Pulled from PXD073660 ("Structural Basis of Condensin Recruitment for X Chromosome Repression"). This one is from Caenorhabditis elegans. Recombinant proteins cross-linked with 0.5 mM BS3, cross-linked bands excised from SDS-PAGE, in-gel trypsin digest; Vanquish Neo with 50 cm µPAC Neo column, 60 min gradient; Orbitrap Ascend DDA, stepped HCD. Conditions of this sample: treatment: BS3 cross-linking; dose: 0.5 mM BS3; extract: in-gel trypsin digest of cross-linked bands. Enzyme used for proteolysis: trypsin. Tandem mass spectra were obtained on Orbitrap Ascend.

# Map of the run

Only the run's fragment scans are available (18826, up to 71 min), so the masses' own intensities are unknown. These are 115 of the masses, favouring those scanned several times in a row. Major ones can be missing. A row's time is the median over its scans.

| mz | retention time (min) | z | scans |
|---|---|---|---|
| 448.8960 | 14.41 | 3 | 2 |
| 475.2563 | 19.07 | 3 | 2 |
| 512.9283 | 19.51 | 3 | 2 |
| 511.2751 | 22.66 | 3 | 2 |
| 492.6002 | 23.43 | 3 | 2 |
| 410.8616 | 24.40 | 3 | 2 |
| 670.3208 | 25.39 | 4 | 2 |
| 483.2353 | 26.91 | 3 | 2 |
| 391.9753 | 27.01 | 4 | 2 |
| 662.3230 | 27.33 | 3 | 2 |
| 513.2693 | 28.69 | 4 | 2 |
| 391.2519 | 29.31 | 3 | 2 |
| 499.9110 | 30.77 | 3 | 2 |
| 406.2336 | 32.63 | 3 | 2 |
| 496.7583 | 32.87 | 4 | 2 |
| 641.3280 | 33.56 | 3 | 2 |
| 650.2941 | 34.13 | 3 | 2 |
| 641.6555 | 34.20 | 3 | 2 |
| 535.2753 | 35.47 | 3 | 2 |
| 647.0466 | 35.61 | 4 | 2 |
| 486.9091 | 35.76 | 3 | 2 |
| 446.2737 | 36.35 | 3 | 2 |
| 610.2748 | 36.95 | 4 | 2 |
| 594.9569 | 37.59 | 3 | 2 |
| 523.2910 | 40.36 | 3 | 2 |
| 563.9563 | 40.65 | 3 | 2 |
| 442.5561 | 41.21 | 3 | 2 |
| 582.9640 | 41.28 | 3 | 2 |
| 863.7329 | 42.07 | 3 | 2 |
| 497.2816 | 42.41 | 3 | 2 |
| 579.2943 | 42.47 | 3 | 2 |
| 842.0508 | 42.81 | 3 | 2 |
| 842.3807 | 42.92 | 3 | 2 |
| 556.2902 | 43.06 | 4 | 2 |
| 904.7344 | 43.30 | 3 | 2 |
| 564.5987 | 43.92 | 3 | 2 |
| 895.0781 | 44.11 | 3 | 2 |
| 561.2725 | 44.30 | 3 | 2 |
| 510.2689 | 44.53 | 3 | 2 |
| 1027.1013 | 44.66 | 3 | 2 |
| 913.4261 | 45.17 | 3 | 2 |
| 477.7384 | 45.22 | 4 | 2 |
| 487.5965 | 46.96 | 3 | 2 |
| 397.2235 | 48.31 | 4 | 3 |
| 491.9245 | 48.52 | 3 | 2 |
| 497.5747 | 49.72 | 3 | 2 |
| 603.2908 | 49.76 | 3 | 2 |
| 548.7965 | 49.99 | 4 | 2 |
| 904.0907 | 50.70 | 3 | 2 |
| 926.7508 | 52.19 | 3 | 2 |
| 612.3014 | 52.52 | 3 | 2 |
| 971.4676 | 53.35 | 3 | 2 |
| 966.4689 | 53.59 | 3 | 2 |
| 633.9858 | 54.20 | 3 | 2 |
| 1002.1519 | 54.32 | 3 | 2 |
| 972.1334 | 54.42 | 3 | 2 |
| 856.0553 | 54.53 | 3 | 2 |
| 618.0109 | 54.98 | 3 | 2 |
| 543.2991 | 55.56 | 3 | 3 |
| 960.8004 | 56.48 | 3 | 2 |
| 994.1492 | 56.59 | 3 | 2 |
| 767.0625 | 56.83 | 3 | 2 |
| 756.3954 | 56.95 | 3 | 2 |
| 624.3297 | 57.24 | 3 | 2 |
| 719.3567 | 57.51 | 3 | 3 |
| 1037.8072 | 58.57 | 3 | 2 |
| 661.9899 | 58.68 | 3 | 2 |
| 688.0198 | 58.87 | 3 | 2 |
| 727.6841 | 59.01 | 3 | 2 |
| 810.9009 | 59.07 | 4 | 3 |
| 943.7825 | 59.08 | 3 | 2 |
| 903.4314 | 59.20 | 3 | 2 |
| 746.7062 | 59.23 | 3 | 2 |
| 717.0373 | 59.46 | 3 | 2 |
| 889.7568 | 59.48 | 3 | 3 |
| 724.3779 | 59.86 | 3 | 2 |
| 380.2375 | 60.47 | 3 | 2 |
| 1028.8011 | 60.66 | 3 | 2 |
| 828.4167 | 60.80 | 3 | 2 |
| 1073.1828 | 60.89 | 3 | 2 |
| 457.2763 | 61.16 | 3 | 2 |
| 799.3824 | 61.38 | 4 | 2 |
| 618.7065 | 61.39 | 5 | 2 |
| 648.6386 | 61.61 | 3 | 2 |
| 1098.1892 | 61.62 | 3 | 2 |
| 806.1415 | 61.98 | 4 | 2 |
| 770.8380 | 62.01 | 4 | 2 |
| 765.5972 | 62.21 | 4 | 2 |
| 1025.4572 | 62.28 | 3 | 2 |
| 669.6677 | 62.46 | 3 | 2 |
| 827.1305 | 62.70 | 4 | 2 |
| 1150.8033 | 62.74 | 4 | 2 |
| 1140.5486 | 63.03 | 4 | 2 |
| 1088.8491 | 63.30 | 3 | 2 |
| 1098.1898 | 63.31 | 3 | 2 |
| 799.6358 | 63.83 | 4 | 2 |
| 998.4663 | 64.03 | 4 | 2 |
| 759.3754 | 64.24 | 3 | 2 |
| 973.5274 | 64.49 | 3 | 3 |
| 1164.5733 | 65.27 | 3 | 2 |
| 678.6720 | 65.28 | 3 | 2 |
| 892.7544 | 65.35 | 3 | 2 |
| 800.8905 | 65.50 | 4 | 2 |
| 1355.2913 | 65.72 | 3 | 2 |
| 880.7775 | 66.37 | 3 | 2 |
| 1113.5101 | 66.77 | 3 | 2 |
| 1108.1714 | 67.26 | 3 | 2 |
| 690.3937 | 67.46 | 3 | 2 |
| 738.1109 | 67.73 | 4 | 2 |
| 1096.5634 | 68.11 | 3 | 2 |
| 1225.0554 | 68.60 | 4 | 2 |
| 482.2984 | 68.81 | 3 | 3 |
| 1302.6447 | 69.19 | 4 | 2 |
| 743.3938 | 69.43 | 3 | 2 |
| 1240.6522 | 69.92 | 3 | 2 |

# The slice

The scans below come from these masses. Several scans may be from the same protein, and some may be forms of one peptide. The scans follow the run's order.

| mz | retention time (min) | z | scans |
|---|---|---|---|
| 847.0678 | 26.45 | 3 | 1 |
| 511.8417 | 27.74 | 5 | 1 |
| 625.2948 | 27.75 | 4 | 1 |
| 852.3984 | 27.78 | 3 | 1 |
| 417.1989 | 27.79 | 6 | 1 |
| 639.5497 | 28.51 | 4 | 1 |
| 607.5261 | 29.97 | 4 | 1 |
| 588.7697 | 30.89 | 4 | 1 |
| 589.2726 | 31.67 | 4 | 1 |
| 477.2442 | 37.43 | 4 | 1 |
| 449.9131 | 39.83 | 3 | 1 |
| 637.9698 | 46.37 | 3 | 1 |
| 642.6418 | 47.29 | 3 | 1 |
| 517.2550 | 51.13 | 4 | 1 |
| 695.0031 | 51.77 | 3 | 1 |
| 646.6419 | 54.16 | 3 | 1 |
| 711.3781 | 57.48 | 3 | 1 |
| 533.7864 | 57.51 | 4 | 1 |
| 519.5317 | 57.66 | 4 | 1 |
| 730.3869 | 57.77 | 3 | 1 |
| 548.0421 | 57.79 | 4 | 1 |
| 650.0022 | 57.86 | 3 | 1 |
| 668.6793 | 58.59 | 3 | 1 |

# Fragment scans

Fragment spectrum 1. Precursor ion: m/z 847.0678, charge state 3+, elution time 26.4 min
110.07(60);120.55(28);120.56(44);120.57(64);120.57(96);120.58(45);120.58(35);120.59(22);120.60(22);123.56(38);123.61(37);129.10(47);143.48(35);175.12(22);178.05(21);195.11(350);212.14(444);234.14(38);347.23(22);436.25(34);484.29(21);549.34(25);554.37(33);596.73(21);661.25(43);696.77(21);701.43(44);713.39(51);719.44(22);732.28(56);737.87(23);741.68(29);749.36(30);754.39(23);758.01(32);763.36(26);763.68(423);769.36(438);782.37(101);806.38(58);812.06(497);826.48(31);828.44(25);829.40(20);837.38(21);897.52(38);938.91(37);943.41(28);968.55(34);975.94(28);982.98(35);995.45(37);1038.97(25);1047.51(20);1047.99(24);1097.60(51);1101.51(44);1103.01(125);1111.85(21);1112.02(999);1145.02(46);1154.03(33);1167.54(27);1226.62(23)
Hits: {"K[Carbamidomethyl]MEESRDDQHEEAALSAAHLSK": 0.35, "KM[Carbamidomethyl]EESRDDQHEEAALSAAHLSK": 0.25, "[Carbamidomethyl]-KMEESRDDQHEEAALSAAHLSK": 0.10, "something else": 0.30}
The peaks do not settle the modification site.
Peak annotations (top candidate): 110.07 [imm. H] | 129.10 [y1-H2O] | 234.14 [y2] | 347.23 [y3] | 484.29 [y4] | 713.39 [y7] | 737.87 [y14-NH3++] | 741.68 [y20+++] | 826.48 [y8] | 897.52 [y9] | 968.55 [y10] | 982.98 [y18++] | 1097.60 [y11] | 1103.01 [y20-H2O++] | 1112.02 [y20++] | 1145.02 [b20-NH3++] | 1226.62 [y12]

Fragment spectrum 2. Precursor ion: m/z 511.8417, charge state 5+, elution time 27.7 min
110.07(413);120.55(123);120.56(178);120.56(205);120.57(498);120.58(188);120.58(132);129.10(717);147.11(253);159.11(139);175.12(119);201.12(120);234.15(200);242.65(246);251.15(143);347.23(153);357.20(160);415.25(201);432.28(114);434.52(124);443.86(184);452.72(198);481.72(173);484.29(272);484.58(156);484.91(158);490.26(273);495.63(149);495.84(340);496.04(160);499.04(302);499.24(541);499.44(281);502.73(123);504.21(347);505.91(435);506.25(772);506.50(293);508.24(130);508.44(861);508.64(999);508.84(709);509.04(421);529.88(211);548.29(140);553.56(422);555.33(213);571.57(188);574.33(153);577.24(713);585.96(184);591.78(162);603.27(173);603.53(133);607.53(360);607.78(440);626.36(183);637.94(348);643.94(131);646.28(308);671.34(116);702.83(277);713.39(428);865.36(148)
Hits: {"KM[Oxidation]EESRDDQH[Carbamidomethyl]EEAALSAAHLSK": 0.35, "KM[Oxidation]EESRDDQHE[Carbamidomethyl]EAALSAAHLSK": 0.15, "KM[Oxidation]EESRDDQHEE[Carbamidomethyl]AALSAAHLSK": 0.15, "something else": 0.35}
The peaks do not settle the modification site.
Peak annotations (top candidate): 110.07 [imm. H] | 129.10 [y1-H2O] | 147.11 [y1] | 234.15 [y2] | 242.65 [y4++] | 347.23 [y3] | 357.20 [y7++] | 443.86 [b10+++] | 484.29 [y4] | 499.04 [precursor-CH4SO^5] | 499.24 [precursor-CH4SO^5 isotope] | 499.44 [precursor-CH4SO^5 2nd isotope] | 504.21 [b8++] | 508.24 [precursor-H2O^5] | 508.44 [precursor-NH3^5] | 508.64 [precursor-NH3^5 isotope] | 508.84 [precursor-NH3^5 2nd isotope] | 509.04 [precursor-NH3^5 3rd isotope] | 529.88 [b12+++] | 553.56 [b13+++] | 555.33 [y5] | 577.24 [b14+++] | 626.36 [y6] | 643.94 [b16+++] | 713.39 [y7] | 865.36 [b14++]

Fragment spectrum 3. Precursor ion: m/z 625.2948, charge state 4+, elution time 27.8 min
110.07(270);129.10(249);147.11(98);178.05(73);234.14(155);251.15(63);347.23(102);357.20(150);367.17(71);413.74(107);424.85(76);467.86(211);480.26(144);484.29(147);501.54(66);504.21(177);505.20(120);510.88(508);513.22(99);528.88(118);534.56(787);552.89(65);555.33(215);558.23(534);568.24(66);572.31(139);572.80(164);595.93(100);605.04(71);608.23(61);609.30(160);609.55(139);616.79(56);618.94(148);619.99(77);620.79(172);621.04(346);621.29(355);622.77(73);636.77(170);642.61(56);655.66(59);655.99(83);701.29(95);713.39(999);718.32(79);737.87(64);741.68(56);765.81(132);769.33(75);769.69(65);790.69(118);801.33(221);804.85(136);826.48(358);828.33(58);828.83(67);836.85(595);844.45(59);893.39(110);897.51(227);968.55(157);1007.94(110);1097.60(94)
Hits: {"KM[Oxidation]EESRDDQHEEAALSAAHLSK": 0.99}
Peak annotations: 110.07 [imm. H] | 129.10 [y1-H2O] | 147.11 [y1] | 234.14 [y2] | 251.15 [internal-HL] | 347.23 [y3] | 357.20 [y7++] | 367.17 [internal-SAAH] | 413.74 [y8++] | 424.85 [b10+++] | 467.86 [b11+++] | 484.29 [y4] | 504.21 [b8++] | 510.88 [b12+++] | 534.56 [b13+++] | 555.33 [y5] | 558.23 [b14+++] | 568.24 [b9++] | 595.93 [b15+++] | 609.30 [precursor-CH4SO++++] | 609.55 [precursor-CH4SO++++ isotope] | 620.79 [precursor-H2O++++] | 621.04 [precursor-NH3++++] | 621.29 [precursor-NH3++++ isotope] | 636.77 [b10++] | 655.66 [y18+++] | 655.99 [y18+++ isotope] | 701.29 [b11++] | 713.39 [y7] | 737.87 [y14-NH3++] | 741.68 [y20+++] | 765.81 [b12++] | 790.69 [y21+++] | 801.33 [b13++] | 826.48 [y8] | 828.33 [b14-NH3++] | 828.83 [b14-NH3++ isotope] | 836.85 [b14++] | 893.39 [b15++] | 897.51 [y9] | 968.55 [y10] | 1007.94 [b18++] | 1097.60 [y11]

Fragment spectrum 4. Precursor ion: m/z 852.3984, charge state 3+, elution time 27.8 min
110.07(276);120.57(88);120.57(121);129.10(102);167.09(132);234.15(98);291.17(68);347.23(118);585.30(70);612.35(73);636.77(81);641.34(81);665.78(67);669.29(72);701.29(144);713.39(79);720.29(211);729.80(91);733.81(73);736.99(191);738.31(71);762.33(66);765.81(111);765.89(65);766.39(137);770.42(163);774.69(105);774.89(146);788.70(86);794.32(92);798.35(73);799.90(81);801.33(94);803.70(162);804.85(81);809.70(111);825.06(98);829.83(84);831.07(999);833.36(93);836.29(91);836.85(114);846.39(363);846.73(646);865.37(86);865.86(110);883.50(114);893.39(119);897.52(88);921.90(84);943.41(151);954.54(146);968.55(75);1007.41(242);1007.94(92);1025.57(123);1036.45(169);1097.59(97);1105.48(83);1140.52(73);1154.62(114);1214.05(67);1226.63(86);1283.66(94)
Compared with scan 3, the neutral mass is about 57.02 Da heavier. Shared peaks include scan 3's b11++, b12++, b13++, b14++, b15++, b18++, y2 and y3. Moved by the same mass: that scan's y5 to 612.35, y7 to 770.42, y8 to 883.50, y9 to 954.54, y10 to 1025.57.
Hits: {"KM[Oxidation]EESRDDQHEEAALSAAH[Carbamidomethyl]LSK": 0.70, "something else": 0.30}
Peak annotations: 110.07 [imm. H] | 129.10 [y1-H2O] | 234.15 [y2] | 347.23 [y3] | 612.35 [y5] | 636.77 [b10++] | 701.29 [b11++] | 765.81 [b12++] | 765.89 [y14-H2O++] | 766.39 [y14-NH3++] | 770.42 [y7] | 774.89 [y14++] | 801.33 [b13++] | 809.70 [y21+++] | 831.07 [precursor-CH4SO+++] | 836.85 [b14++] | 846.39 [precursor-H2O+++] | 846.73 [precursor-NH3+++] | 883.50 [y8] | 893.39 [b15++] | 943.41 [b8-CH4SO] | 954.54 [y9] | 1007.41 [b8] | 1007.94 [b18++] | 1025.57 [y10] | 1140.52 [y20++] | 1154.62 [y11] | 1214.05 [y21++] | 1283.66 [y12]

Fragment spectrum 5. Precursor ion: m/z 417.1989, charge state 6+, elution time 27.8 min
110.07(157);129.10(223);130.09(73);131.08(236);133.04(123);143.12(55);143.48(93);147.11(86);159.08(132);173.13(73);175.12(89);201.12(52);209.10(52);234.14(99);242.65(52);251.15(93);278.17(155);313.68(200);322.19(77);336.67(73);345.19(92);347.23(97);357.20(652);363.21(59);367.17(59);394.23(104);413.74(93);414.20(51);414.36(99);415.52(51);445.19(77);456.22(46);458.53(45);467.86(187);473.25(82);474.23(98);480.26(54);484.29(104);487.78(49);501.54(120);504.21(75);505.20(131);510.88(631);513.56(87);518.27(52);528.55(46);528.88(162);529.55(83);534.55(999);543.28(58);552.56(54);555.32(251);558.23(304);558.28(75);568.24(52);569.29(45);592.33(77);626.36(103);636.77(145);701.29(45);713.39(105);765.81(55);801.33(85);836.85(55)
Same neutral mass as scan 3, in a different charge state and at about the same time. Shared peaks include scan 3's y1, y2, y3, y4, y5, y7, y7++ and y8++.
Hits: {"KM[Oxidation]EESRDDQHEEAALSAAHLSK": 0.99}
Peak annotations: 110.07 [imm. H] | 129.10 [y1-H2O] | 130.09 [y1-NH3] | 131.08 [internal-SA-CO] | 147.11 [y1] | 159.08 [internal-SA] | 173.13 [internal-LS-CO] | 201.12 [internal-LS] | 209.10 [internal-AH] | 234.14 [y2] | 242.65 [y4++] | 251.15 [internal-HL] | 278.17 [y5++] | 313.68 [y6++] | 322.19 [internal-AHL] | 347.23 [y3] | 357.20 [y7++] | 367.17 [internal-SAAH] | 413.74 [y8++] | 414.20 [precursor-H2O^6] | 414.36 [precursor-NH3^6] | 467.86 [b11+++] | 484.29 [y4] | 504.21 [b8++] | 510.88 [b12+++] | 534.55 [b13+++] | 555.32 [y5] | 558.23 [b14+++] | 568.24 [b9++] | 626.36 [y6] | 636.77 [b10++] | 701.29 [b11++] | 713.39 [y7] | 765.81 [b12++] | 801.33 [b13++] | 836.85 [b14++]

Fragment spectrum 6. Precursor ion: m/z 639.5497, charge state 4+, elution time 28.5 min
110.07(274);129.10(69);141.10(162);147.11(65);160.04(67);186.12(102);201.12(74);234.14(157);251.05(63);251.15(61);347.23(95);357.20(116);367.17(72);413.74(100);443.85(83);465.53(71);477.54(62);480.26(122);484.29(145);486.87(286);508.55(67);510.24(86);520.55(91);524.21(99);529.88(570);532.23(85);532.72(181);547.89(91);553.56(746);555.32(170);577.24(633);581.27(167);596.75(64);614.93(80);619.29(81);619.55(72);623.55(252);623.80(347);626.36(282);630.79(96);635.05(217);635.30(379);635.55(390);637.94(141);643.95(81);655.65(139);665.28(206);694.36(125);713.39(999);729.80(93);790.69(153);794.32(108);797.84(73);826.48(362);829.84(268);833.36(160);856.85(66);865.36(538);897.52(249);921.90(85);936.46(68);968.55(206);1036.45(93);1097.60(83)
Against scan 3, this peptide measures about 57.02 Da heavier. Recurring here: that scan's y7++, y8, y8++, y9, y10, y11, y18+++ and y21+++. Moved by the same mass, divided by the ion's charge: scan 3's b8++ to 532.72, b9++ to 596.75, b10++ to 665.28, b10+++ to 443.85, b11++ to 729.80.
Hits: {"[Carbamidomethyl]-KM[Oxidation]EESRDDQHEEAALSAAHLSK": 0.50, "K[Carbamidomethyl]M[Oxidation]EESRDDQHEEAALSAAHLSK": 0.30, "something else": 0.20}
The peaks do not settle the modification site.
Peak annotations (top candidate): 110.07 [imm. H] | 129.10 [y1-H2O] | 147.11 [y1] | 186.12 [b1] | 201.12 [internal-LS] | 234.14 [y2] | 251.15 [internal-HL] | 347.23 [y3] | 357.20 [y7++] | 367.17 [internal-SAAH] | 413.74 [y8++] | 443.85 [b10+++] | 484.29 [y4] | 486.87 [b11+++] | 524.21 [b8-NH3++] | 529.88 [b12+++] | 532.72 [b8++] | 553.56 [b13+++] | 555.32 [y5] | 577.24 [b14+++] | 596.75 [b9++] | 614.93 [b15+++] | 623.55 [precursor-CH4SO++++] | 623.80 [precursor-CH4SO++++ isotope] | 626.36 [y6] | 635.05 [precursor-H2O++++] | 635.30 [precursor-NH3++++] | 635.55 [precursor-NH3++++ isotope] | 643.95 [b16+++] | 655.65 [y18+++] | 665.28 [b10++] | 713.39 [y7] | 729.80 [b11++] | 790.69 [y21+++] | 794.32 [b12++] | 826.48 [y8] | 829.84 [b13++] | 856.85 [b14-NH3++] | 865.36 [b14++] | 897.52 [y9] | 921.90 [b15++] | 968.55 [y10] | 1036.45 [b18++] | 1097.60 [y11]

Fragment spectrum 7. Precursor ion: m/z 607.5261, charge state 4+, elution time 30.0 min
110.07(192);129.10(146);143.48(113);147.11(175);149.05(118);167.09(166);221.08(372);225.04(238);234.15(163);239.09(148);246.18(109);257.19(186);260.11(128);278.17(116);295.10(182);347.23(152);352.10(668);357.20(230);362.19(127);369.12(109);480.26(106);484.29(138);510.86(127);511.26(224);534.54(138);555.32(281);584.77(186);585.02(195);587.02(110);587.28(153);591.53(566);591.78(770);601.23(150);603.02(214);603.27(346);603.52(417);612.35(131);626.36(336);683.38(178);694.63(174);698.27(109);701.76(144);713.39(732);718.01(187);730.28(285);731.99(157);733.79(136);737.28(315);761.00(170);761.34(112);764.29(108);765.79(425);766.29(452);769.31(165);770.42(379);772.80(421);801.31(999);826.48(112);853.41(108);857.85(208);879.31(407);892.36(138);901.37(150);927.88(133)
Against scan 5, the neutral mass is about 71.07 Da lighter. The peaks in common include scan 5's y2, y3, y4, y5, y5++, y6, y7 and y7++. Moved by the same mass, divided by the ion's charge: that scan's b10++ to 601.23 (b9++ here), b12++ to 730.28 (b11++ here), b13++ to 765.79 (b12++ here), b13+++ to 510.86 (b12+++ here), b14++ to 801.31 (b13++ here).
Hits: {"M[Oxidation]EESRDDQH[Carbamidomethyl]EEAALSAAHLSK": 0.65, "something else": 0.35}
Peak annotations: 110.07 [imm. H] | 129.10 [y1-H2O] | 147.11 [y1] | 234.15 [y2] | 278.17 [y5++] | 347.23 [y3] | 357.20 [y7++] | 484.29 [y4] | 510.86 [b12+++] | 534.54 [b13+++] | 555.32 [y5] | 591.53 [precursor-CH4SO++++] | 591.78 [precursor-CH4SO++++ isotope] | 601.23 [b9++] | 603.02 [precursor-H2O++++] | 603.27 [precursor-NH3++++] | 603.52 [precursor-NH3++++ isotope] | 626.36 [y6] | 713.39 [y7] | 730.28 [b11++] | 731.99 [b19+++] | 761.00 [b20+++] | 764.29 [b6] | 765.79 [b12++] | 766.29 [b12++ isotope] | 801.31 [b13++] | 826.48 [y8] | 857.85 [b14++] | 879.31 [b7] | 892.36 [b15-H2O++] | 901.37 [b15++] | 927.88 [b16-H2O++]

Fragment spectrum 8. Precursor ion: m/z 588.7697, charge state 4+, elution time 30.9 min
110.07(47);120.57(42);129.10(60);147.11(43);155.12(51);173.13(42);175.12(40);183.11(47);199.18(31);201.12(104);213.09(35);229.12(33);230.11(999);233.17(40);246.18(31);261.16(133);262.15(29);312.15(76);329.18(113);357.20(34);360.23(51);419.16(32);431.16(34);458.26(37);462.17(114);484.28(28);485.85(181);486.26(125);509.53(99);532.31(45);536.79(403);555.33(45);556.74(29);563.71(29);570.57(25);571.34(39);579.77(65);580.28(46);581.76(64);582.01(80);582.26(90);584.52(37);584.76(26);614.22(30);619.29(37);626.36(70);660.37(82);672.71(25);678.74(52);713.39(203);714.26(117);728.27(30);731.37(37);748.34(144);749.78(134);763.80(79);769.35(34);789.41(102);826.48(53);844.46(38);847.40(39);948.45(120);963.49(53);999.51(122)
Hits: {"M[Oxidation]EES[Dehydrated]RDDQHEEAALSAAHLSK": 0.20, "M[Oxidation]EESRDD[Dehydrated]QHEEAALSAAHLSK": 0.20, "M[Oxidation]EESRD[Dehydrated]DQHEEAALSAAHLSK": 0.20, "M[Oxidation]E[Dehydrated]ESRDDQHEEAALSAAHLSK": 0.15, "something else": 0.25}
The peaks do not settle the modification site.
Peak annotations (top candidate): 110.07 [imm. H] | 129.10 [y1-H2O] | 147.11 [y1] | 213.09 [b2-CH4SO] | 230.11 [internal-SAA] | 357.20 [y7++] | 419.16 [b10+++] | 431.16 [b7++] | 462.17 [b11+++] | 485.85 [b12+++] | 509.53 [b13+++] | 555.33 [y5] | 563.71 [b9++] | 584.52 [precursor-NH3++++] | 584.76 [precursor-NH3++++ isotope] | 614.22 [b5-NH3] | 626.36 [y6] | 713.39 [y7] | 728.27 [b12++] | 763.80 [b13++] | 826.48 [y8]

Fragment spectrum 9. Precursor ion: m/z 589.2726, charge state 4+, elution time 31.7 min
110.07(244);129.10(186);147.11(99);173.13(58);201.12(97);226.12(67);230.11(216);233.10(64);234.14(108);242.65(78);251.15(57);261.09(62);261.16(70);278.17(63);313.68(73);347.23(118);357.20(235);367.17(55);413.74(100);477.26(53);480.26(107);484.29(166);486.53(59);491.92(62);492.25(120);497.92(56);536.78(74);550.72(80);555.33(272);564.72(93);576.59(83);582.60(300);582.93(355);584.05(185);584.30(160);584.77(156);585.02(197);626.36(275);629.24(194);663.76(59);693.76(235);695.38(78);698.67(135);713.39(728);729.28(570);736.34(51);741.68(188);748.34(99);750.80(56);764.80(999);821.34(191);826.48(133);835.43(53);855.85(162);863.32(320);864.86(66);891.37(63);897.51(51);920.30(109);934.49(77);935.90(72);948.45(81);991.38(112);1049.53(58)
Relative to scan 5, this peptide measures about 144.09 Da lighter. Recurring here: that scan's y4++, y5, y5++, y6, y6++, y7, y7++ and y8++. Moved by the same mass, divided by the ion's charge: scan 5's b10++ to 564.72 (b9++ here), b11++ to 629.24 (b10++ here), b12++ to 693.76 (b11++ here), b13++ to 729.28 (b12++ here), b13+++ to 486.53 (b12+++ here).
Hits: {"MEESRDDQHEEAALSAAHLSK": 0.99}
Peak annotations: 110.07 [imm. H] | 129.10 [y1-H2O] | 147.11 [y1] | 173.13 [internal-LS-CO] | 201.12 [internal-LS] | 230.11 [internal-SAA] | 233.10 [a2] | 234.14 [y2] | 242.65 [y4++] | 251.15 [internal-HL] | 261.09 [b2] | 278.17 [y5++] | 313.68 [y6++] | 347.23 [y3] | 357.20 [y7++] | 367.17 [internal-SAAH] | 413.74 [y8++] | 484.29 [y4] | 486.53 [b12+++] | 497.92 [y14+++] | 555.33 [y5] | 564.72 [b9++] | 584.77 [precursor-H2O++++] | 585.02 [precursor-NH3++++] | 626.36 [y6] | 629.24 [b10++] | 693.76 [b11++] | 695.38 [y7-H2O] | 698.67 [y19+++] | 713.39 [y7] | 729.28 [b12++] | 741.68 [y20+++] | 764.80 [b13++] | 821.34 [b14++] | 826.48 [y8] | 855.85 [b15-H2O++] | 863.32 [b7] | 864.86 [b15++] | 891.37 [b16-H2O++] | 897.51 [y9] | 935.90 [b17++] | 991.38 [b8]

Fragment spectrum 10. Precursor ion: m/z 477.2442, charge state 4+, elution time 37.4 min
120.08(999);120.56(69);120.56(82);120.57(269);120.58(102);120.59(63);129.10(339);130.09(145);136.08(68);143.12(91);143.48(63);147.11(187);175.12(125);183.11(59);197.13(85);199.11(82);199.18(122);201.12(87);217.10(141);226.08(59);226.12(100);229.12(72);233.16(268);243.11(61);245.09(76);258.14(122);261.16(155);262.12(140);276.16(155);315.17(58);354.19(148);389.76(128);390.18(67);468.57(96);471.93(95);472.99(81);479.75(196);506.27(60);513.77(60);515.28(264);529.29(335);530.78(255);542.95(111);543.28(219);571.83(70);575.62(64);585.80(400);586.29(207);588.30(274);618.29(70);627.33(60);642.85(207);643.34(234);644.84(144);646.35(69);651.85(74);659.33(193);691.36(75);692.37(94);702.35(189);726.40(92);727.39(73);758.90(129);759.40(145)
Hits: {"FNQLDLDLKNK[Carbamidomethyl]EDEK": 0.25, "FNQLDLDLK[Carbamidomethyl]NKEDEK": 0.20, "FNQLDLDLKNKED[Carbamidomethyl]EK": 0.10, "FNQLDLDLKNKE[Carbamidomethyl]DEK": 0.10, "something else": 0.35}
The peaks do not settle the modification site.
Peak annotations (top candidate): 120.08 [imm. F] | 129.10 [y1-H2O] | 130.09 [y1-NH3] | 147.11 [y1] | 245.09 [b2-NH3] | 258.14 [y2-H2O] | 262.12 [b2] | 276.16 [y2] | 354.19 [y8+++] | 390.18 [b3] | 468.57 [y11+++] | 472.99 [precursor-NH3++++] | 506.27 [y12+++] | 530.78 [y8++] | 588.30 [y9++] | 618.29 [b5] | 644.84 [y10++] | 702.35 [y11++] | 758.90 [y12++] | 759.40 [y12++ isotope]

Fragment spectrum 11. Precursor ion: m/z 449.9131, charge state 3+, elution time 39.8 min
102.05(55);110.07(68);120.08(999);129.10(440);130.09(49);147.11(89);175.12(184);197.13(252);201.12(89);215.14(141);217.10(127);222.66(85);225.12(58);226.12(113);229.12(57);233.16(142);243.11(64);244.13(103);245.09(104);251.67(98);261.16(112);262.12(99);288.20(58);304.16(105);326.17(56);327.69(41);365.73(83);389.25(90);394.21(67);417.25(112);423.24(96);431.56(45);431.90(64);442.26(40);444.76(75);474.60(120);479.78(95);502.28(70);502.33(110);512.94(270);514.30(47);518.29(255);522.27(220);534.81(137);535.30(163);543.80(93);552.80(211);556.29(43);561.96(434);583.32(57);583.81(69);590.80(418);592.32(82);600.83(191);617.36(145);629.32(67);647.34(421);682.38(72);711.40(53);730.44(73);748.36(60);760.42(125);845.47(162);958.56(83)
Hits: {"FNQLDLDLKNK": 0.99}
Peak annotations: 120.08 [imm. F] | 129.10 [y1-H2O] | 130.09 [y1-NH3] | 147.11 [y1] | 244.13 [y2-NH3] | 245.09 [b2-NH3] | 251.67 [y4++] | 261.16 [y2] | 262.12 [b2] | 365.73 [y6++] | 389.25 [y3] | 423.24 [y7++] | 479.78 [y8++] | 502.33 [y4] | 534.81 [y9-H2O++] | 535.30 [y9-NH3++] | 600.83 [y10++] | 617.36 [y5] | 730.44 [y6] | 845.47 [y7] | 958.56 [y8]

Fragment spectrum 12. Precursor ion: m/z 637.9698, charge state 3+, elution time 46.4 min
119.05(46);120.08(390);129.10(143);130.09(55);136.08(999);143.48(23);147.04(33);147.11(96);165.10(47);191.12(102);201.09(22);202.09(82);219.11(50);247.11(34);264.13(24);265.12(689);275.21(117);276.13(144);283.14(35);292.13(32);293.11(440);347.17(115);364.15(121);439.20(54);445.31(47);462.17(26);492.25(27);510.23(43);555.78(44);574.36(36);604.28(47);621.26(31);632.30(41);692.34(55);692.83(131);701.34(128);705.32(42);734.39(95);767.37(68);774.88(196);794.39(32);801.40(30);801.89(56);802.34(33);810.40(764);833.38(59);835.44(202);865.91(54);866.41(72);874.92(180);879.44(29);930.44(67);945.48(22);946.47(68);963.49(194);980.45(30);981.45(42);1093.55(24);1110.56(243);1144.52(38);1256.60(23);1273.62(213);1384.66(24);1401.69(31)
Hits: {"YEAFQYFQTC[Carbamidomethyl]EAVKK": 0.99}
Peak annotations: 120.08 [imm. F] | 129.10 [y1-H2O] | 130.09 [y1-NH3] | 136.08 [imm. Y] | 147.11 [y1] | 191.12 [internal-AF-CO] | 201.09 [internal-EA] | 219.11 [internal-AF] | 264.13 [internal-QY-CO] | 265.12 [a2] | 275.21 [y2] | 276.13 [internal-FQ] | 292.13 [internal-QY] | 293.11 [b2] | 347.17 [internal-AFQ] | 364.15 [b3] | 439.20 [internal-FQY] | 445.31 [y4] | 462.17 [internal-TC[Carbamidomethyl]EA] | 510.23 [internal-AFQY] | 555.78 [y9++] | 574.36 [y5] | 621.26 [b5-H2O] | 632.30 [precursor-NH3+++] | 692.34 [y11-H2O++] | 692.83 [y11-NH3++] | 701.34 [y11++] | 734.39 [y6] | 774.88 [y12++] | 801.40 [y13-H2O++] | 801.89 [y13-NH3++] | 802.34 [b6] | 810.40 [y13++] | 835.44 [y7] | 865.91 [y14-H2O++] | 866.41 [y14-NH3++] | 874.92 [y14++] | 945.48 [y8-H2O] | 946.47 [y8-NH3] | 963.49 [y8] | 1110.56 [y9] | 1256.60 [y10-NH3] | 1273.62 [y10] | 1384.66 [y11-NH3] | 1401.69 [y11]

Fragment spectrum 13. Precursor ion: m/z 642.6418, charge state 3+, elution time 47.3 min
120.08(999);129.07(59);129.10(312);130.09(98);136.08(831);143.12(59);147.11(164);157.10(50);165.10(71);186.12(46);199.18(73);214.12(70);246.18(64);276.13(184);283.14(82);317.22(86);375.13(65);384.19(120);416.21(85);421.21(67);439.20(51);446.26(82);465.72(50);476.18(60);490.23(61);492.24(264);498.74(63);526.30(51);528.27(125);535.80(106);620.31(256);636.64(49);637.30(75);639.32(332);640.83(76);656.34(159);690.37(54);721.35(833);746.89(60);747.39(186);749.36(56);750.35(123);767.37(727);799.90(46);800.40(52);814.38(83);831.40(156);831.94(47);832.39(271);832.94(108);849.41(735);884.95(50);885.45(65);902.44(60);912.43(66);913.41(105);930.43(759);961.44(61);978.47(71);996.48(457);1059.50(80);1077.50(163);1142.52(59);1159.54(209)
Hits: {"KYEAFQYFQTC[Propionamide]EAVK": 0.90}
Peak annotations: 120.08 [imm. F] | 129.10 [y1-H2O] | 130.09 [y1-NH3] | 136.08 [imm. Y] | 147.11 [y1] | 246.18 [y2] | 276.13 [internal-FQ] | 317.22 [y3] | 375.13 [internal-C[Propionamide]EA] | 384.19 [b6++] | 416.21 [y7-H2O++] | 421.21 [b3] | 439.20 [internal-FQY] | 446.26 [y4] | 465.72 [b7++] | 476.18 [internal-TC[Propionamide]EA] | 490.23 [y8-NH3++] | 492.24 [b4] | 498.74 [y8++] | 620.31 [y5] | 636.64 [precursor-H2O+++] | 639.32 [b5] | 721.35 [y6] | 749.36 [b6-H2O] | 750.35 [b6-NH3] | 767.37 [b6] | 831.40 [y7-H2O] | 832.39 [y7-NH3] | 849.41 [y7] | 902.44 [a7] | 912.43 [b7-H2O] | 913.41 [b7-NH3] | 930.43 [b7] | 978.47 [y8-H2O] | 996.48 [y8] | 1059.50 [b8-H2O] | 1077.50 [b8] | 1142.52 [y9-NH3] | 1159.54 [y9]

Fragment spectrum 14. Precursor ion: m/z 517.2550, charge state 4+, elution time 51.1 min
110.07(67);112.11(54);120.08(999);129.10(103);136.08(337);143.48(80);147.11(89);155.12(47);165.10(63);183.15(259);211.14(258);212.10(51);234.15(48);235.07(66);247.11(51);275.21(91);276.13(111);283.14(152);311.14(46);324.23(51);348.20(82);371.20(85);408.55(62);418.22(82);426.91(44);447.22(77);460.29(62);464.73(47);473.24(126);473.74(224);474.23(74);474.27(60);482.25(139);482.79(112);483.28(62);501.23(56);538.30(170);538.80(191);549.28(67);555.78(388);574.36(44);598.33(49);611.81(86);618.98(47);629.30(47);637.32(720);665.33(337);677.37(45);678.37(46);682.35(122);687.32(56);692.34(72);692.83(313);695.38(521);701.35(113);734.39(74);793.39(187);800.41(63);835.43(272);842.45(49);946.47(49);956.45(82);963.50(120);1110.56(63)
Against scan 12, this peptide measures about 154.10 Da heavier. Shared peaks include scan 12's y2, y5, y6, y7, y8, y9, y9++ and y11++. Shifted by that mass: that scan's b2 to 447.22 (b3 here), b6 to 956.45 (b7 here).
Hits: {"[Delta:H(2)C(2)]-KYEAFQYFQTC[Carbamidomethyl]EAVKK": 0.85, "something else": 0.15}
Peak annotations: 120.08 [imm. F] | 129.10 [y1-H2O] | 136.08 [imm. Y] | 147.11 [y1] | 155.12 [b1] | 275.21 [y2] | 276.13 [internal-FQ] | 283.14 [internal-YF-CO] | 311.14 [internal-YF] | 418.22 [y7++] | 447.22 [b3] | 473.24 [y8-H2O++] | 473.74 [y8-NH3++] | 482.25 [y8++] | 501.23 [b4-NH3] | 555.78 [y9++] | 574.36 [y5] | 637.32 [y10++] | 665.33 [b5] | 692.34 [y11-H2O++] | 692.83 [y11-NH3++] | 701.35 [y11++] | 734.39 [y6] | 793.39 [b6] | 835.43 [y7] | 946.47 [y8-NH3] | 956.45 [b7] | 963.50 [y8] | 1110.56 [y9]

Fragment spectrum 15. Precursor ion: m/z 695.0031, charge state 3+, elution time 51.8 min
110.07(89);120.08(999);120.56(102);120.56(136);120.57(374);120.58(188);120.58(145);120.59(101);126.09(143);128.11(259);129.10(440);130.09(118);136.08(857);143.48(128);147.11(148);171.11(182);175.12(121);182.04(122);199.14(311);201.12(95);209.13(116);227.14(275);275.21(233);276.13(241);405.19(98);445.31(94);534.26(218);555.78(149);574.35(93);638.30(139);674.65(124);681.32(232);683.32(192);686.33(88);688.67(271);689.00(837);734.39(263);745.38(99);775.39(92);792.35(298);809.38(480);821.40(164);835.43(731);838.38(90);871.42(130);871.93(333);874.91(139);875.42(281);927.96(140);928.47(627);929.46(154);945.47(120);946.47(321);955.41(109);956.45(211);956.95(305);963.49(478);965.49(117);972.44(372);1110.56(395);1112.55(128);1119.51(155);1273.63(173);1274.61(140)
Compared with scan 14, the neutral mass is about 17.00 Da heavier. Shared peaks include that scan's y1, y2, y5, y6, y7, y8, y9 and y9++.
Hits: {"K[Carbamyl]YEAFQYFQTC[Carbamidomethyl]EAVKK": 0.80, "[Carbamyl]-KYEAFQYFQTC[Carbamidomethyl]EAVKK": 0.10}
The peaks do not settle the modification site.
Peak annotations (top candidate): 120.08 [imm. F] | 129.10 [y1-H2O] | 130.09 [y1-NH3] | 136.08 [imm. Y] | 147.11 [y1] | 171.11 [internal-AV] | 275.21 [y2] | 276.13 [internal-FQ] | 445.31 [y4] | 555.78 [y9++] | 574.35 [y5] | 689.00 [precursor-H2O+++] | 734.39 [y6] | 792.35 [b6-H2O] | 835.43 [y7] | 874.91 [y14++] | 875.42 [y14++ isotope] | 945.47 [y8-H2O] | 946.47 [y8-NH3] | 955.41 [b7-H2O] | 956.45 [y15++] | 956.95 [y15++ isotope] | 963.49 [y8] | 1110.56 [y9] | 1273.63 [y10]

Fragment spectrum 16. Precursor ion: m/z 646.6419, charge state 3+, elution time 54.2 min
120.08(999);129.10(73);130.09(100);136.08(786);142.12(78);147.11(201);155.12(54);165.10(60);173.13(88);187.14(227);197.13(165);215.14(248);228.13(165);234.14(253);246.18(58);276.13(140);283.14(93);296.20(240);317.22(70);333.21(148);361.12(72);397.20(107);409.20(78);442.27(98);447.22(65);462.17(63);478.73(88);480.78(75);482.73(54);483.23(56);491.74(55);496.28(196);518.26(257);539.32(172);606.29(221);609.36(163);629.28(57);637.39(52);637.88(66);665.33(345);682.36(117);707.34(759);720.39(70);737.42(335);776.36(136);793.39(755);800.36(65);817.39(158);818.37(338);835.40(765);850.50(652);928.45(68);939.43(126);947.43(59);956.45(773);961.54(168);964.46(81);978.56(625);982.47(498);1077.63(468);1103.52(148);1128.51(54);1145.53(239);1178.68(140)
Relative to scan 14, the neutral mass is about 128.09 Da lighter. The peaks in common include that scan's b1, b3, b5, b6, b7 and y1. Moved by the same mass, divided by the ion's charge: that scan's y6 to 606.29 (y5 here), y7 to 707.34 (y6 here), y8 to 835.40 (y7 here), y9 to 982.47 (y8 here), y9++ to 491.74 (y8++ here).
Hits: {"[Delta:H(2)C(2)]-KYEAFQYFQTC[Carbamidomethyl]EAVK": 0.85, "something else": 0.15}
Peak annotations: 120.08 [imm. F] | 129.10 [y1-H2O] | 130.09 [y1-NH3] | 136.08 [imm. Y] | 147.11 [y1] | 155.12 [b1] | 246.18 [y2] | 276.13 [internal-FQ] | 317.22 [y3] | 361.12 [internal-C[Carbamidomethyl]EA] | 397.20 [b6++] | 409.20 [y7-H2O++] | 447.22 [b3] | 462.17 [internal-TC[Carbamidomethyl]EA] | 478.73 [b7++] | 482.73 [y8-H2O++] | 483.23 [y8-NH3++] | 491.74 [y8++] | 518.26 [b4] | 606.29 [y5] | 665.33 [b5] | 707.34 [y6] | 776.36 [b6-NH3] | 793.39 [b6] | 817.39 [y7-H2O] | 818.37 [y7-NH3] | 835.40 [y7] | 928.45 [a7] | 939.43 [b7-NH3] | 956.45 [b7] | 964.46 [y8-H2O] | 982.47 [y8] | 1103.52 [b8] | 1128.51 [y9-NH3] | 1145.53 [y9]

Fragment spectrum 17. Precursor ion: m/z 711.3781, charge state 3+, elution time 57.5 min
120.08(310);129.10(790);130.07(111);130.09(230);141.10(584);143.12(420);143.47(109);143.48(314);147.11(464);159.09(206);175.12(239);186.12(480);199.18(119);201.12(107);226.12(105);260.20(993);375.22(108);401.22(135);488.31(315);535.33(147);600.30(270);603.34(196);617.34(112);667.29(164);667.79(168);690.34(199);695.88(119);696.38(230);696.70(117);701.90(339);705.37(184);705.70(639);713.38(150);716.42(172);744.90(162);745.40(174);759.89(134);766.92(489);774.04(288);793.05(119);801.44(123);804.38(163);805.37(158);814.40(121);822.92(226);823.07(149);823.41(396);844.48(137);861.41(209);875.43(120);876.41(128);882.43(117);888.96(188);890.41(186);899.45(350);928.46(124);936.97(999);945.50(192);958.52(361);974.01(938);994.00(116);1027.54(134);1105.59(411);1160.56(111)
Hits: {"K[Carbamidomethyl]GIEDLGEKFNQLDLDLK": 0.65, "[Carbamidomethyl]-KGIEDLGEKFNQLDLDLK": 0.25}
The peaks do not settle the modification site.
Peak annotations (top candidate): 120.08 [imm. F] | 129.10 [y1-H2O] | 130.09 [y1-NH3] | 147.11 [y1] | 226.12 [b2-NH3] | 260.20 [y2] | 375.22 [y3] | 488.31 [y4] | 600.30 [b5] | 603.34 [y5] | 617.34 [y10++] | 705.37 [precursor-H2O+++] | 705.70 [precursor-NH3+++] | 713.38 [b6] | 716.42 [y6] | 766.92 [y13++] | 814.40 [b14-NH3++] | 822.92 [b14++] | 823.41 [b14++ isotope] | 844.48 [y7] | 882.43 [b8-NH3] | 888.96 [y15++] | 899.45 [b8] | 928.46 [b16-NH3++] | 936.97 [b16++] | 945.50 [y16++] | 958.52 [y8] | 974.01 [y17++] | 1027.54 [b9] | 1105.59 [y9]

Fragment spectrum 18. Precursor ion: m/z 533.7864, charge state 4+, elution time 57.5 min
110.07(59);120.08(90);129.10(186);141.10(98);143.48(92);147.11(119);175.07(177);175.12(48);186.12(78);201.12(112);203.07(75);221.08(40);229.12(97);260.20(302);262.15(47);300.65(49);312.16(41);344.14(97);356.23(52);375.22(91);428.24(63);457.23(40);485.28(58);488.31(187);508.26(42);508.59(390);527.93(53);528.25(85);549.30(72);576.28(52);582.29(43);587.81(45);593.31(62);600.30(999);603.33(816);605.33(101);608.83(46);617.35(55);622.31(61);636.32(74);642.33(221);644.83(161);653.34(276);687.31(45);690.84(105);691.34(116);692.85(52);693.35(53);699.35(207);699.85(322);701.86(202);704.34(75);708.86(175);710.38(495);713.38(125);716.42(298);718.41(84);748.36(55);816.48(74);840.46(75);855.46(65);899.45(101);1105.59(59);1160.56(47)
Hits: {"K[Carbamidomethyl]GIEDLGEKFNQLDLDLK": 0.50, "[Carbamidomethyl]-KGIEDLGEKFNQLDLDLK": 0.15, "something else": 0.35}
The peaks do not settle the modification site.
Peak annotations (top candidate): 120.08 [imm. F] | 129.10 [y1-H2O] | 147.11 [y1] | 201.12 [internal-DL-CO] | 229.12 [internal-DL] | 260.20 [y2] | 300.65 [b5++] | 344.14 [internal-DLD] | 356.23 [b3] | 375.22 [y3] | 457.23 [internal-LDLD] | 488.31 [y4] | 582.29 [b5-H2O] | 587.81 [b10++] | 600.30 [b5] | 603.33 [y5] | 608.83 [y10-NH3++] | 617.35 [y10++] | 636.32 [b11-NH3++] | 644.83 [b11++] | 699.85 [b12-H2O++] | 701.86 [y12-NH3++] | 708.86 [b12++] | 710.38 [y12++] | 713.38 [b6] | 716.42 [y6] | 899.45 [b8] | 1105.59 [y9]

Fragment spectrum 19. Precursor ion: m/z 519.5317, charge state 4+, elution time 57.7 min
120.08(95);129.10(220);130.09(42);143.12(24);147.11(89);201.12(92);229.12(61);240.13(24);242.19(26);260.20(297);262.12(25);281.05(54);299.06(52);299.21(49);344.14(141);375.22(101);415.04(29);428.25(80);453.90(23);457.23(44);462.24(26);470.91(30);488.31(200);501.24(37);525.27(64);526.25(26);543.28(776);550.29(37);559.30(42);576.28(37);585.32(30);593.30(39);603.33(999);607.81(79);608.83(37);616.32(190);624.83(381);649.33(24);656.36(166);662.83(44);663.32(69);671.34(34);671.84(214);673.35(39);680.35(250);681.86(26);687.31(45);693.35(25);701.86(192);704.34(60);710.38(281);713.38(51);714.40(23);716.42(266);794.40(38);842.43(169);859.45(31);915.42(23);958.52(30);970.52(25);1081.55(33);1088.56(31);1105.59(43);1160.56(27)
Hits: {"KGIEDLGEKFNQLDLDLK": 0.99}
Peak annotations: 120.08 [imm. F] | 129.10 [y1-H2O] | 130.09 [y1-NH3] | 147.11 [y1] | 201.12 [internal-DL-CO] | 229.12 [internal-DL] | 242.19 [y2-H2O] | 260.20 [y2] | 262.12 [internal-FN] | 299.21 [b3] | 344.14 [internal-DLD] | 375.22 [y3] | 428.25 [b4] | 453.90 [b12+++] | 457.23 [internal-LDLD] | 462.24 [internal-GEKF] | 488.31 [y4] | 525.27 [b5-H2O] | 526.25 [b5-NH3] | 543.28 [b5] | 550.29 [b10-H2O++] | 559.30 [b10++] | 585.32 [y5-H2O] | 603.33 [y5] | 607.81 [b11-NH3++] | 608.83 [y10-NH3++] | 616.32 [b11++] | 656.36 [b6] | 671.34 [b12-H2O++] | 671.84 [b12-NH3++] | 673.35 [y11-NH3++] | 680.35 [b12++] | 681.86 [y11++] | 701.86 [y12-NH3++] | 710.38 [y12++] | 713.38 [b7] | 716.42 [y6] | 794.40 [b14++] | 842.43 [b8] | 958.52 [y8] | 970.52 [b9] | 1088.56 [y9-NH3] | 1105.59 [y9]

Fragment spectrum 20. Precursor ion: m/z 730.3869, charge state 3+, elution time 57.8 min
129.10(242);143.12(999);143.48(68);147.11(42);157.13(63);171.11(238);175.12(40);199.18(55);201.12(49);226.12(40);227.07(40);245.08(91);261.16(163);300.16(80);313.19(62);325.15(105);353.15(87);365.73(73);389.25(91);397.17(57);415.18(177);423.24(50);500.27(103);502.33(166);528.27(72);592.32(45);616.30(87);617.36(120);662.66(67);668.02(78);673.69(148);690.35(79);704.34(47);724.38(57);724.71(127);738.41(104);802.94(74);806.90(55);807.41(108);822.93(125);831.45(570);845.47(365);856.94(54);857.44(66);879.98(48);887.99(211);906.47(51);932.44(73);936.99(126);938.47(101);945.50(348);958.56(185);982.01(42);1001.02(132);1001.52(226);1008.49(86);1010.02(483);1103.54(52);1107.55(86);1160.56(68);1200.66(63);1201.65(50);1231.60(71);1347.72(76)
Relative to scan 11, this peptide measures about 841.42 Da heavier. Shared peaks include scan 11's y2, y3, y4, y5, y6++, y7, y7++ and y8. Moved by the same mass: that scan's b2 to 1103.54 (b10 here).
Hits: {"GIEDLGEKFNQLDLDLKNK": 0.99}
Peak annotations: 129.10 [y1-H2O] | 143.12 [a2] | 147.11 [y1] | 171.11 [b2] | 227.07 [internal-ED-H2O] | 245.08 [internal-ED] | 261.16 [y2] | 300.16 [b3] | 365.73 [y6++] | 389.25 [y3] | 397.17 [b4-H2O] | 415.18 [b4] | 423.24 [y7++] | 500.27 [a5] | 502.33 [y4] | 528.27 [b5] | 592.32 [y10-NH3++] | 616.30 [b11++] | 617.36 [y5] | 673.69 [y17+++] | 724.38 [precursor-H2O+++] | 724.71 [precursor-NH3+++] | 738.41 [y12++] | 802.94 [y13++] | 822.93 [y14-NH3++] | 831.45 [y14++] | 845.47 [y7] | 887.99 [y15++] | 936.99 [y16-NH3++] | 945.50 [y16++] | 958.56 [y8] | 1001.02 [y17-H2O++] | 1001.52 [y17-NH3++] | 1010.02 [y17++] | 1103.54 [b10] | 1200.66 [y10] | 1231.60 [b11] | 1347.72 [y11]

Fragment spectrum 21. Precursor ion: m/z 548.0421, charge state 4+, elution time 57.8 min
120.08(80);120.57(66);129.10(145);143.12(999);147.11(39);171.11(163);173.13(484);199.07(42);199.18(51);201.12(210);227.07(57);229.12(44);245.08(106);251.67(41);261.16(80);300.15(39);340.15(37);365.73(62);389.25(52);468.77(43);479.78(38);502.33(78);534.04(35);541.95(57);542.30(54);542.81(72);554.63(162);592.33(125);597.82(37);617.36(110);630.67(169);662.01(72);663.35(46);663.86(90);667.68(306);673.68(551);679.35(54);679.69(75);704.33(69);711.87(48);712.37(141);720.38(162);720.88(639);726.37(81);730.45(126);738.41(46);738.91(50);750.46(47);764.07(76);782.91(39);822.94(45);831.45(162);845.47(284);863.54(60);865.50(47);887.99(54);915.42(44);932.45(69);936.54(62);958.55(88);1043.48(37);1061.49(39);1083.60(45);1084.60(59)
The same neutral mass as scan 20, at another charge and at about the same time. Shared peaks include scan 20's y5, y6++, y7, y8, y12++, y14++, y15++ and y17+++.
Hits: {"GIEDLGEKFNQLDLDLKNK": 0.99}
Peak annotations: 120.08 [imm. F] | 129.10 [y1-H2O] | 143.12 [a2] | 147.11 [y1] | 171.11 [b2] | 201.12 [internal-DL-CO] | 227.07 [internal-ED-H2O] | 229.12 [internal-DL] | 245.08 [internal-ED] | 251.67 [y4++] | 261.16 [y2] | 300.15 [b3] | 365.73 [y6++] | 389.25 [y3] | 479.78 [y8++] | 502.33 [y4] | 554.63 [y14+++] | 592.33 [y15+++] | 617.36 [y5] | 630.67 [y16+++] | 673.68 [y17+++] | 730.45 [y6] | 738.41 [y12++] | 738.91 [y12++ isotope] | 822.94 [y14-NH3++] | 831.45 [y14++] | 845.47 [y7] | 887.99 [y15++] | 958.55 [y8]

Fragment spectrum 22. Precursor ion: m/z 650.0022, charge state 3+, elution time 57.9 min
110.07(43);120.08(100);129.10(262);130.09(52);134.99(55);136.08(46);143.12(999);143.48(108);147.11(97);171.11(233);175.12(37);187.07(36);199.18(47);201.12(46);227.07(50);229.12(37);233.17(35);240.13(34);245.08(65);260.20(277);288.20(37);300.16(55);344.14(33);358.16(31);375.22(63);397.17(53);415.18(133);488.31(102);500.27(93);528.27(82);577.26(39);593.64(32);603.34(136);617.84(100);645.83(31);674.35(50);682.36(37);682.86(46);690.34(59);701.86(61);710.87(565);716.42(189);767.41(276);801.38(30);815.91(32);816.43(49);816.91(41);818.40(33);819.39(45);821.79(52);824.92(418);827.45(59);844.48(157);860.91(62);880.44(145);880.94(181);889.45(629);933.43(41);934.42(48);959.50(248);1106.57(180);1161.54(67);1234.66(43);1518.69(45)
Relative to scan 19, the neutral mass is about 127.11 Da lighter. Shared peaks include scan 19's y1, y2, y3, y4, y5 and y6.
Hits: {"GIEDLGEKFN[Deamidated]QLDLDLK": 0.98}
Peak annotations: 120.08 [imm. F] | 129.10 [y1-H2O] | 130.09 [y1-NH3] | 143.12 [a2] | 147.11 [y1] | 171.11 [b2] | 187.07 [internal-GE] | 201.12 [internal-DL-CO] | 227.07 [internal-ED-H2O] | 229.12 [internal-DL] | 245.08 [internal-ED] | 260.20 [y2] | 300.16 [b3] | 344.14 [internal-DLD] | 358.16 [internal-IED] | 375.22 [y3] | 397.17 [b4-H2O] | 415.18 [b4] | 488.31 [y4] | 500.27 [a5] | 528.27 [b5] | 603.34 [y5] | 617.84 [y10++] | 682.36 [y11++] | 682.86 [y11++ isotope] | 701.86 [y12-H2O++] | 710.87 [y12++] | 716.42 [y6] | 767.41 [y13++] | 815.91 [y14-H2O++] | 824.92 [y14++] | 827.45 [y7-NH3] | 844.48 [y7] | 880.44 [y15-H2O++] | 880.94 [y15-H2O++ isotope] | 889.45 [y15++] | 959.50 [y8] | 1106.57 [y9] | 1234.66 [y10]

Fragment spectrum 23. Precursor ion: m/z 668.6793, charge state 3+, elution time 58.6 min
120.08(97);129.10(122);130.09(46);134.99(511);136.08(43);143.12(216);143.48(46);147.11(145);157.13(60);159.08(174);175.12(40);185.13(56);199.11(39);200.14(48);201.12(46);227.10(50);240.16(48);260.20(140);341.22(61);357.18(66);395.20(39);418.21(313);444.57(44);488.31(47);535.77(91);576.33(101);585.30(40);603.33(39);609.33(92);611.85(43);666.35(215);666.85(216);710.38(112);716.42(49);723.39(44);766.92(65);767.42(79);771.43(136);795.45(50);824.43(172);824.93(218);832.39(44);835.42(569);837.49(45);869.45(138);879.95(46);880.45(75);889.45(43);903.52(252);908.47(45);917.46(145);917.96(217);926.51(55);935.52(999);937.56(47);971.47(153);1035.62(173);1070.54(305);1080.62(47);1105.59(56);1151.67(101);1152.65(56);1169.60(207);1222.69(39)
Hits: {"GIE[Carbamidomethyl]DLGEKFNQLDLDLK": 0.25, "[Carbamidomethyl]-GIEDLGEKFNQLDLDLK": 0.15, "something else": 0.60}
The peaks do not settle the modification site.
Peak annotations (top candidate): 120.08 [imm. F] | 129.10 [y1-H2O] | 130.09 [y1-NH3] | 143.12 [a2] | 147.11 [y1] | 260.20 [y2] | 357.18 [b3] | 488.31 [y4] | 603.33 [y5] | 710.38 [y12++] | 716.42 [y6] | 766.92 [y13++] | 767.42 [y13++ isotope] | 824.43 [y14++] | 824.93 [y14++ isotope] | 908.47 [y15-H2O++] | 917.46 [y15++] | 917.96 [y15++ isotope] | 1105.59 [y9]

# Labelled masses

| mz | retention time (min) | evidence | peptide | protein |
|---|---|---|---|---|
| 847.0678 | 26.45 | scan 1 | K[Carbamidomethyl]MEESRDDQHEEAALSAAHLSK (only a guess) | mix-1, if the peptide is right |
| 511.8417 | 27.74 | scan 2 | KM[Oxidation]EESRDDQH[Carbamidomethyl]EEAALSAAHLSK (only a guess) | mix-1, if the peptide is right |
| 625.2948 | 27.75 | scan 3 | KM[Oxidation]EESRDDQHEEAALSAAHLSK | mix-1 |
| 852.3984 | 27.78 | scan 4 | KM[Oxidation]EESRDDQHEEAALSAAH[Carbamidomethyl]LSK (uncertain) | mix-1, if the peptide is right |
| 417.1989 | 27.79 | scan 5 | KM[Oxidation]EESRDDQHEEAALSAAHLSK | mix-1 |
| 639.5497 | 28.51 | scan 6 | [Carbamidomethyl]-KM[Oxidation]EESRDDQHEEAALSAAHLSK (uncertain) | mix-1, if the peptide is right |
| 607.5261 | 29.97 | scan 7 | M[Oxidation]EESRDDQH[Carbamidomethyl]EEAALSAAHLSK (uncertain) | mix-1, if the peptide is right |
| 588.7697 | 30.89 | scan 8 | M[Oxidation]EES[Dehydrated]RDDQHEEAALSAAHLSK (only a guess) | mix-1, if the peptide is right |
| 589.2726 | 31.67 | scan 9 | MEESRDDQHEEAALSAAHLSK | mix-1 |
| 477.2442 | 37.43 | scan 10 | FNQLDLDLKNK[Carbamidomethyl]EDEK (only a guess) | mix-1, if the peptide is right |
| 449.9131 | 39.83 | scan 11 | FNQLDLDLKNK | mix-1 |
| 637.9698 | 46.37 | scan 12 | YEAFQYFQTC[Carbamidomethyl]EAVKK | mix-1 |
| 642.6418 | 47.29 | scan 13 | KYEAFQYFQTC[Propionamide]EAVK | mix-1 |
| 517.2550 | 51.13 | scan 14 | [Delta:H(2)C(2)]-KYEAFQYFQTC[Carbamidomethyl]EAVKK | mix-1 |
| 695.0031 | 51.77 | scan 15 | K[Carbamyl]YEAFQYFQTC[Carbamidomethyl]EAVKK (site uncertain) | mix-1 |
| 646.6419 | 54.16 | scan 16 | [Delta:H(2)C(2)]-KYEAFQYFQTC[Carbamidomethyl]EAVK | mix-1 |
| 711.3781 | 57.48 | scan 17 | K[Carbamidomethyl]GIEDLGEKFNQLDLDLK (site uncertain) | mix-1 |
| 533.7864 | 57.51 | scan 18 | K[Carbamidomethyl]GIEDLGEKFNQLDLDLK (uncertain) | mix-1, if the peptide is right |
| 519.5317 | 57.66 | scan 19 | KGIEDLGEKFNQLDLDLK | mix-1 |
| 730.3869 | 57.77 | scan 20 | GIEDLGEKFNQLDLDLKNK | mix-1 |
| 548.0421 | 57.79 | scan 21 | GIEDLGEKFNQLDLDLKNK | mix-1 |
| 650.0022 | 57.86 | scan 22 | GIEDLGEKFN[Deamidated]QLDLDLK | mix-1 |
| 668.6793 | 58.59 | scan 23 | GIE[Carbamidomethyl]DLGEKFNQLDLDLK (only a guess) | mix-1, if the peptide is right |

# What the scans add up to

- Scans 3, 5, 9, 11, 12, 13, 14, 15, 16, 17, 19, 20, 21 and 22: 9 peptides of Mitotic chromosome and X-chromosome-associated protein mix-1 (mix-1, Q09591). These scans cover residues 234-249, 259-278 and 284-305 of its 1244 residues. Scans 1, 2, 4, 6, 7, 8, 10, 18 and 23 may belong here too.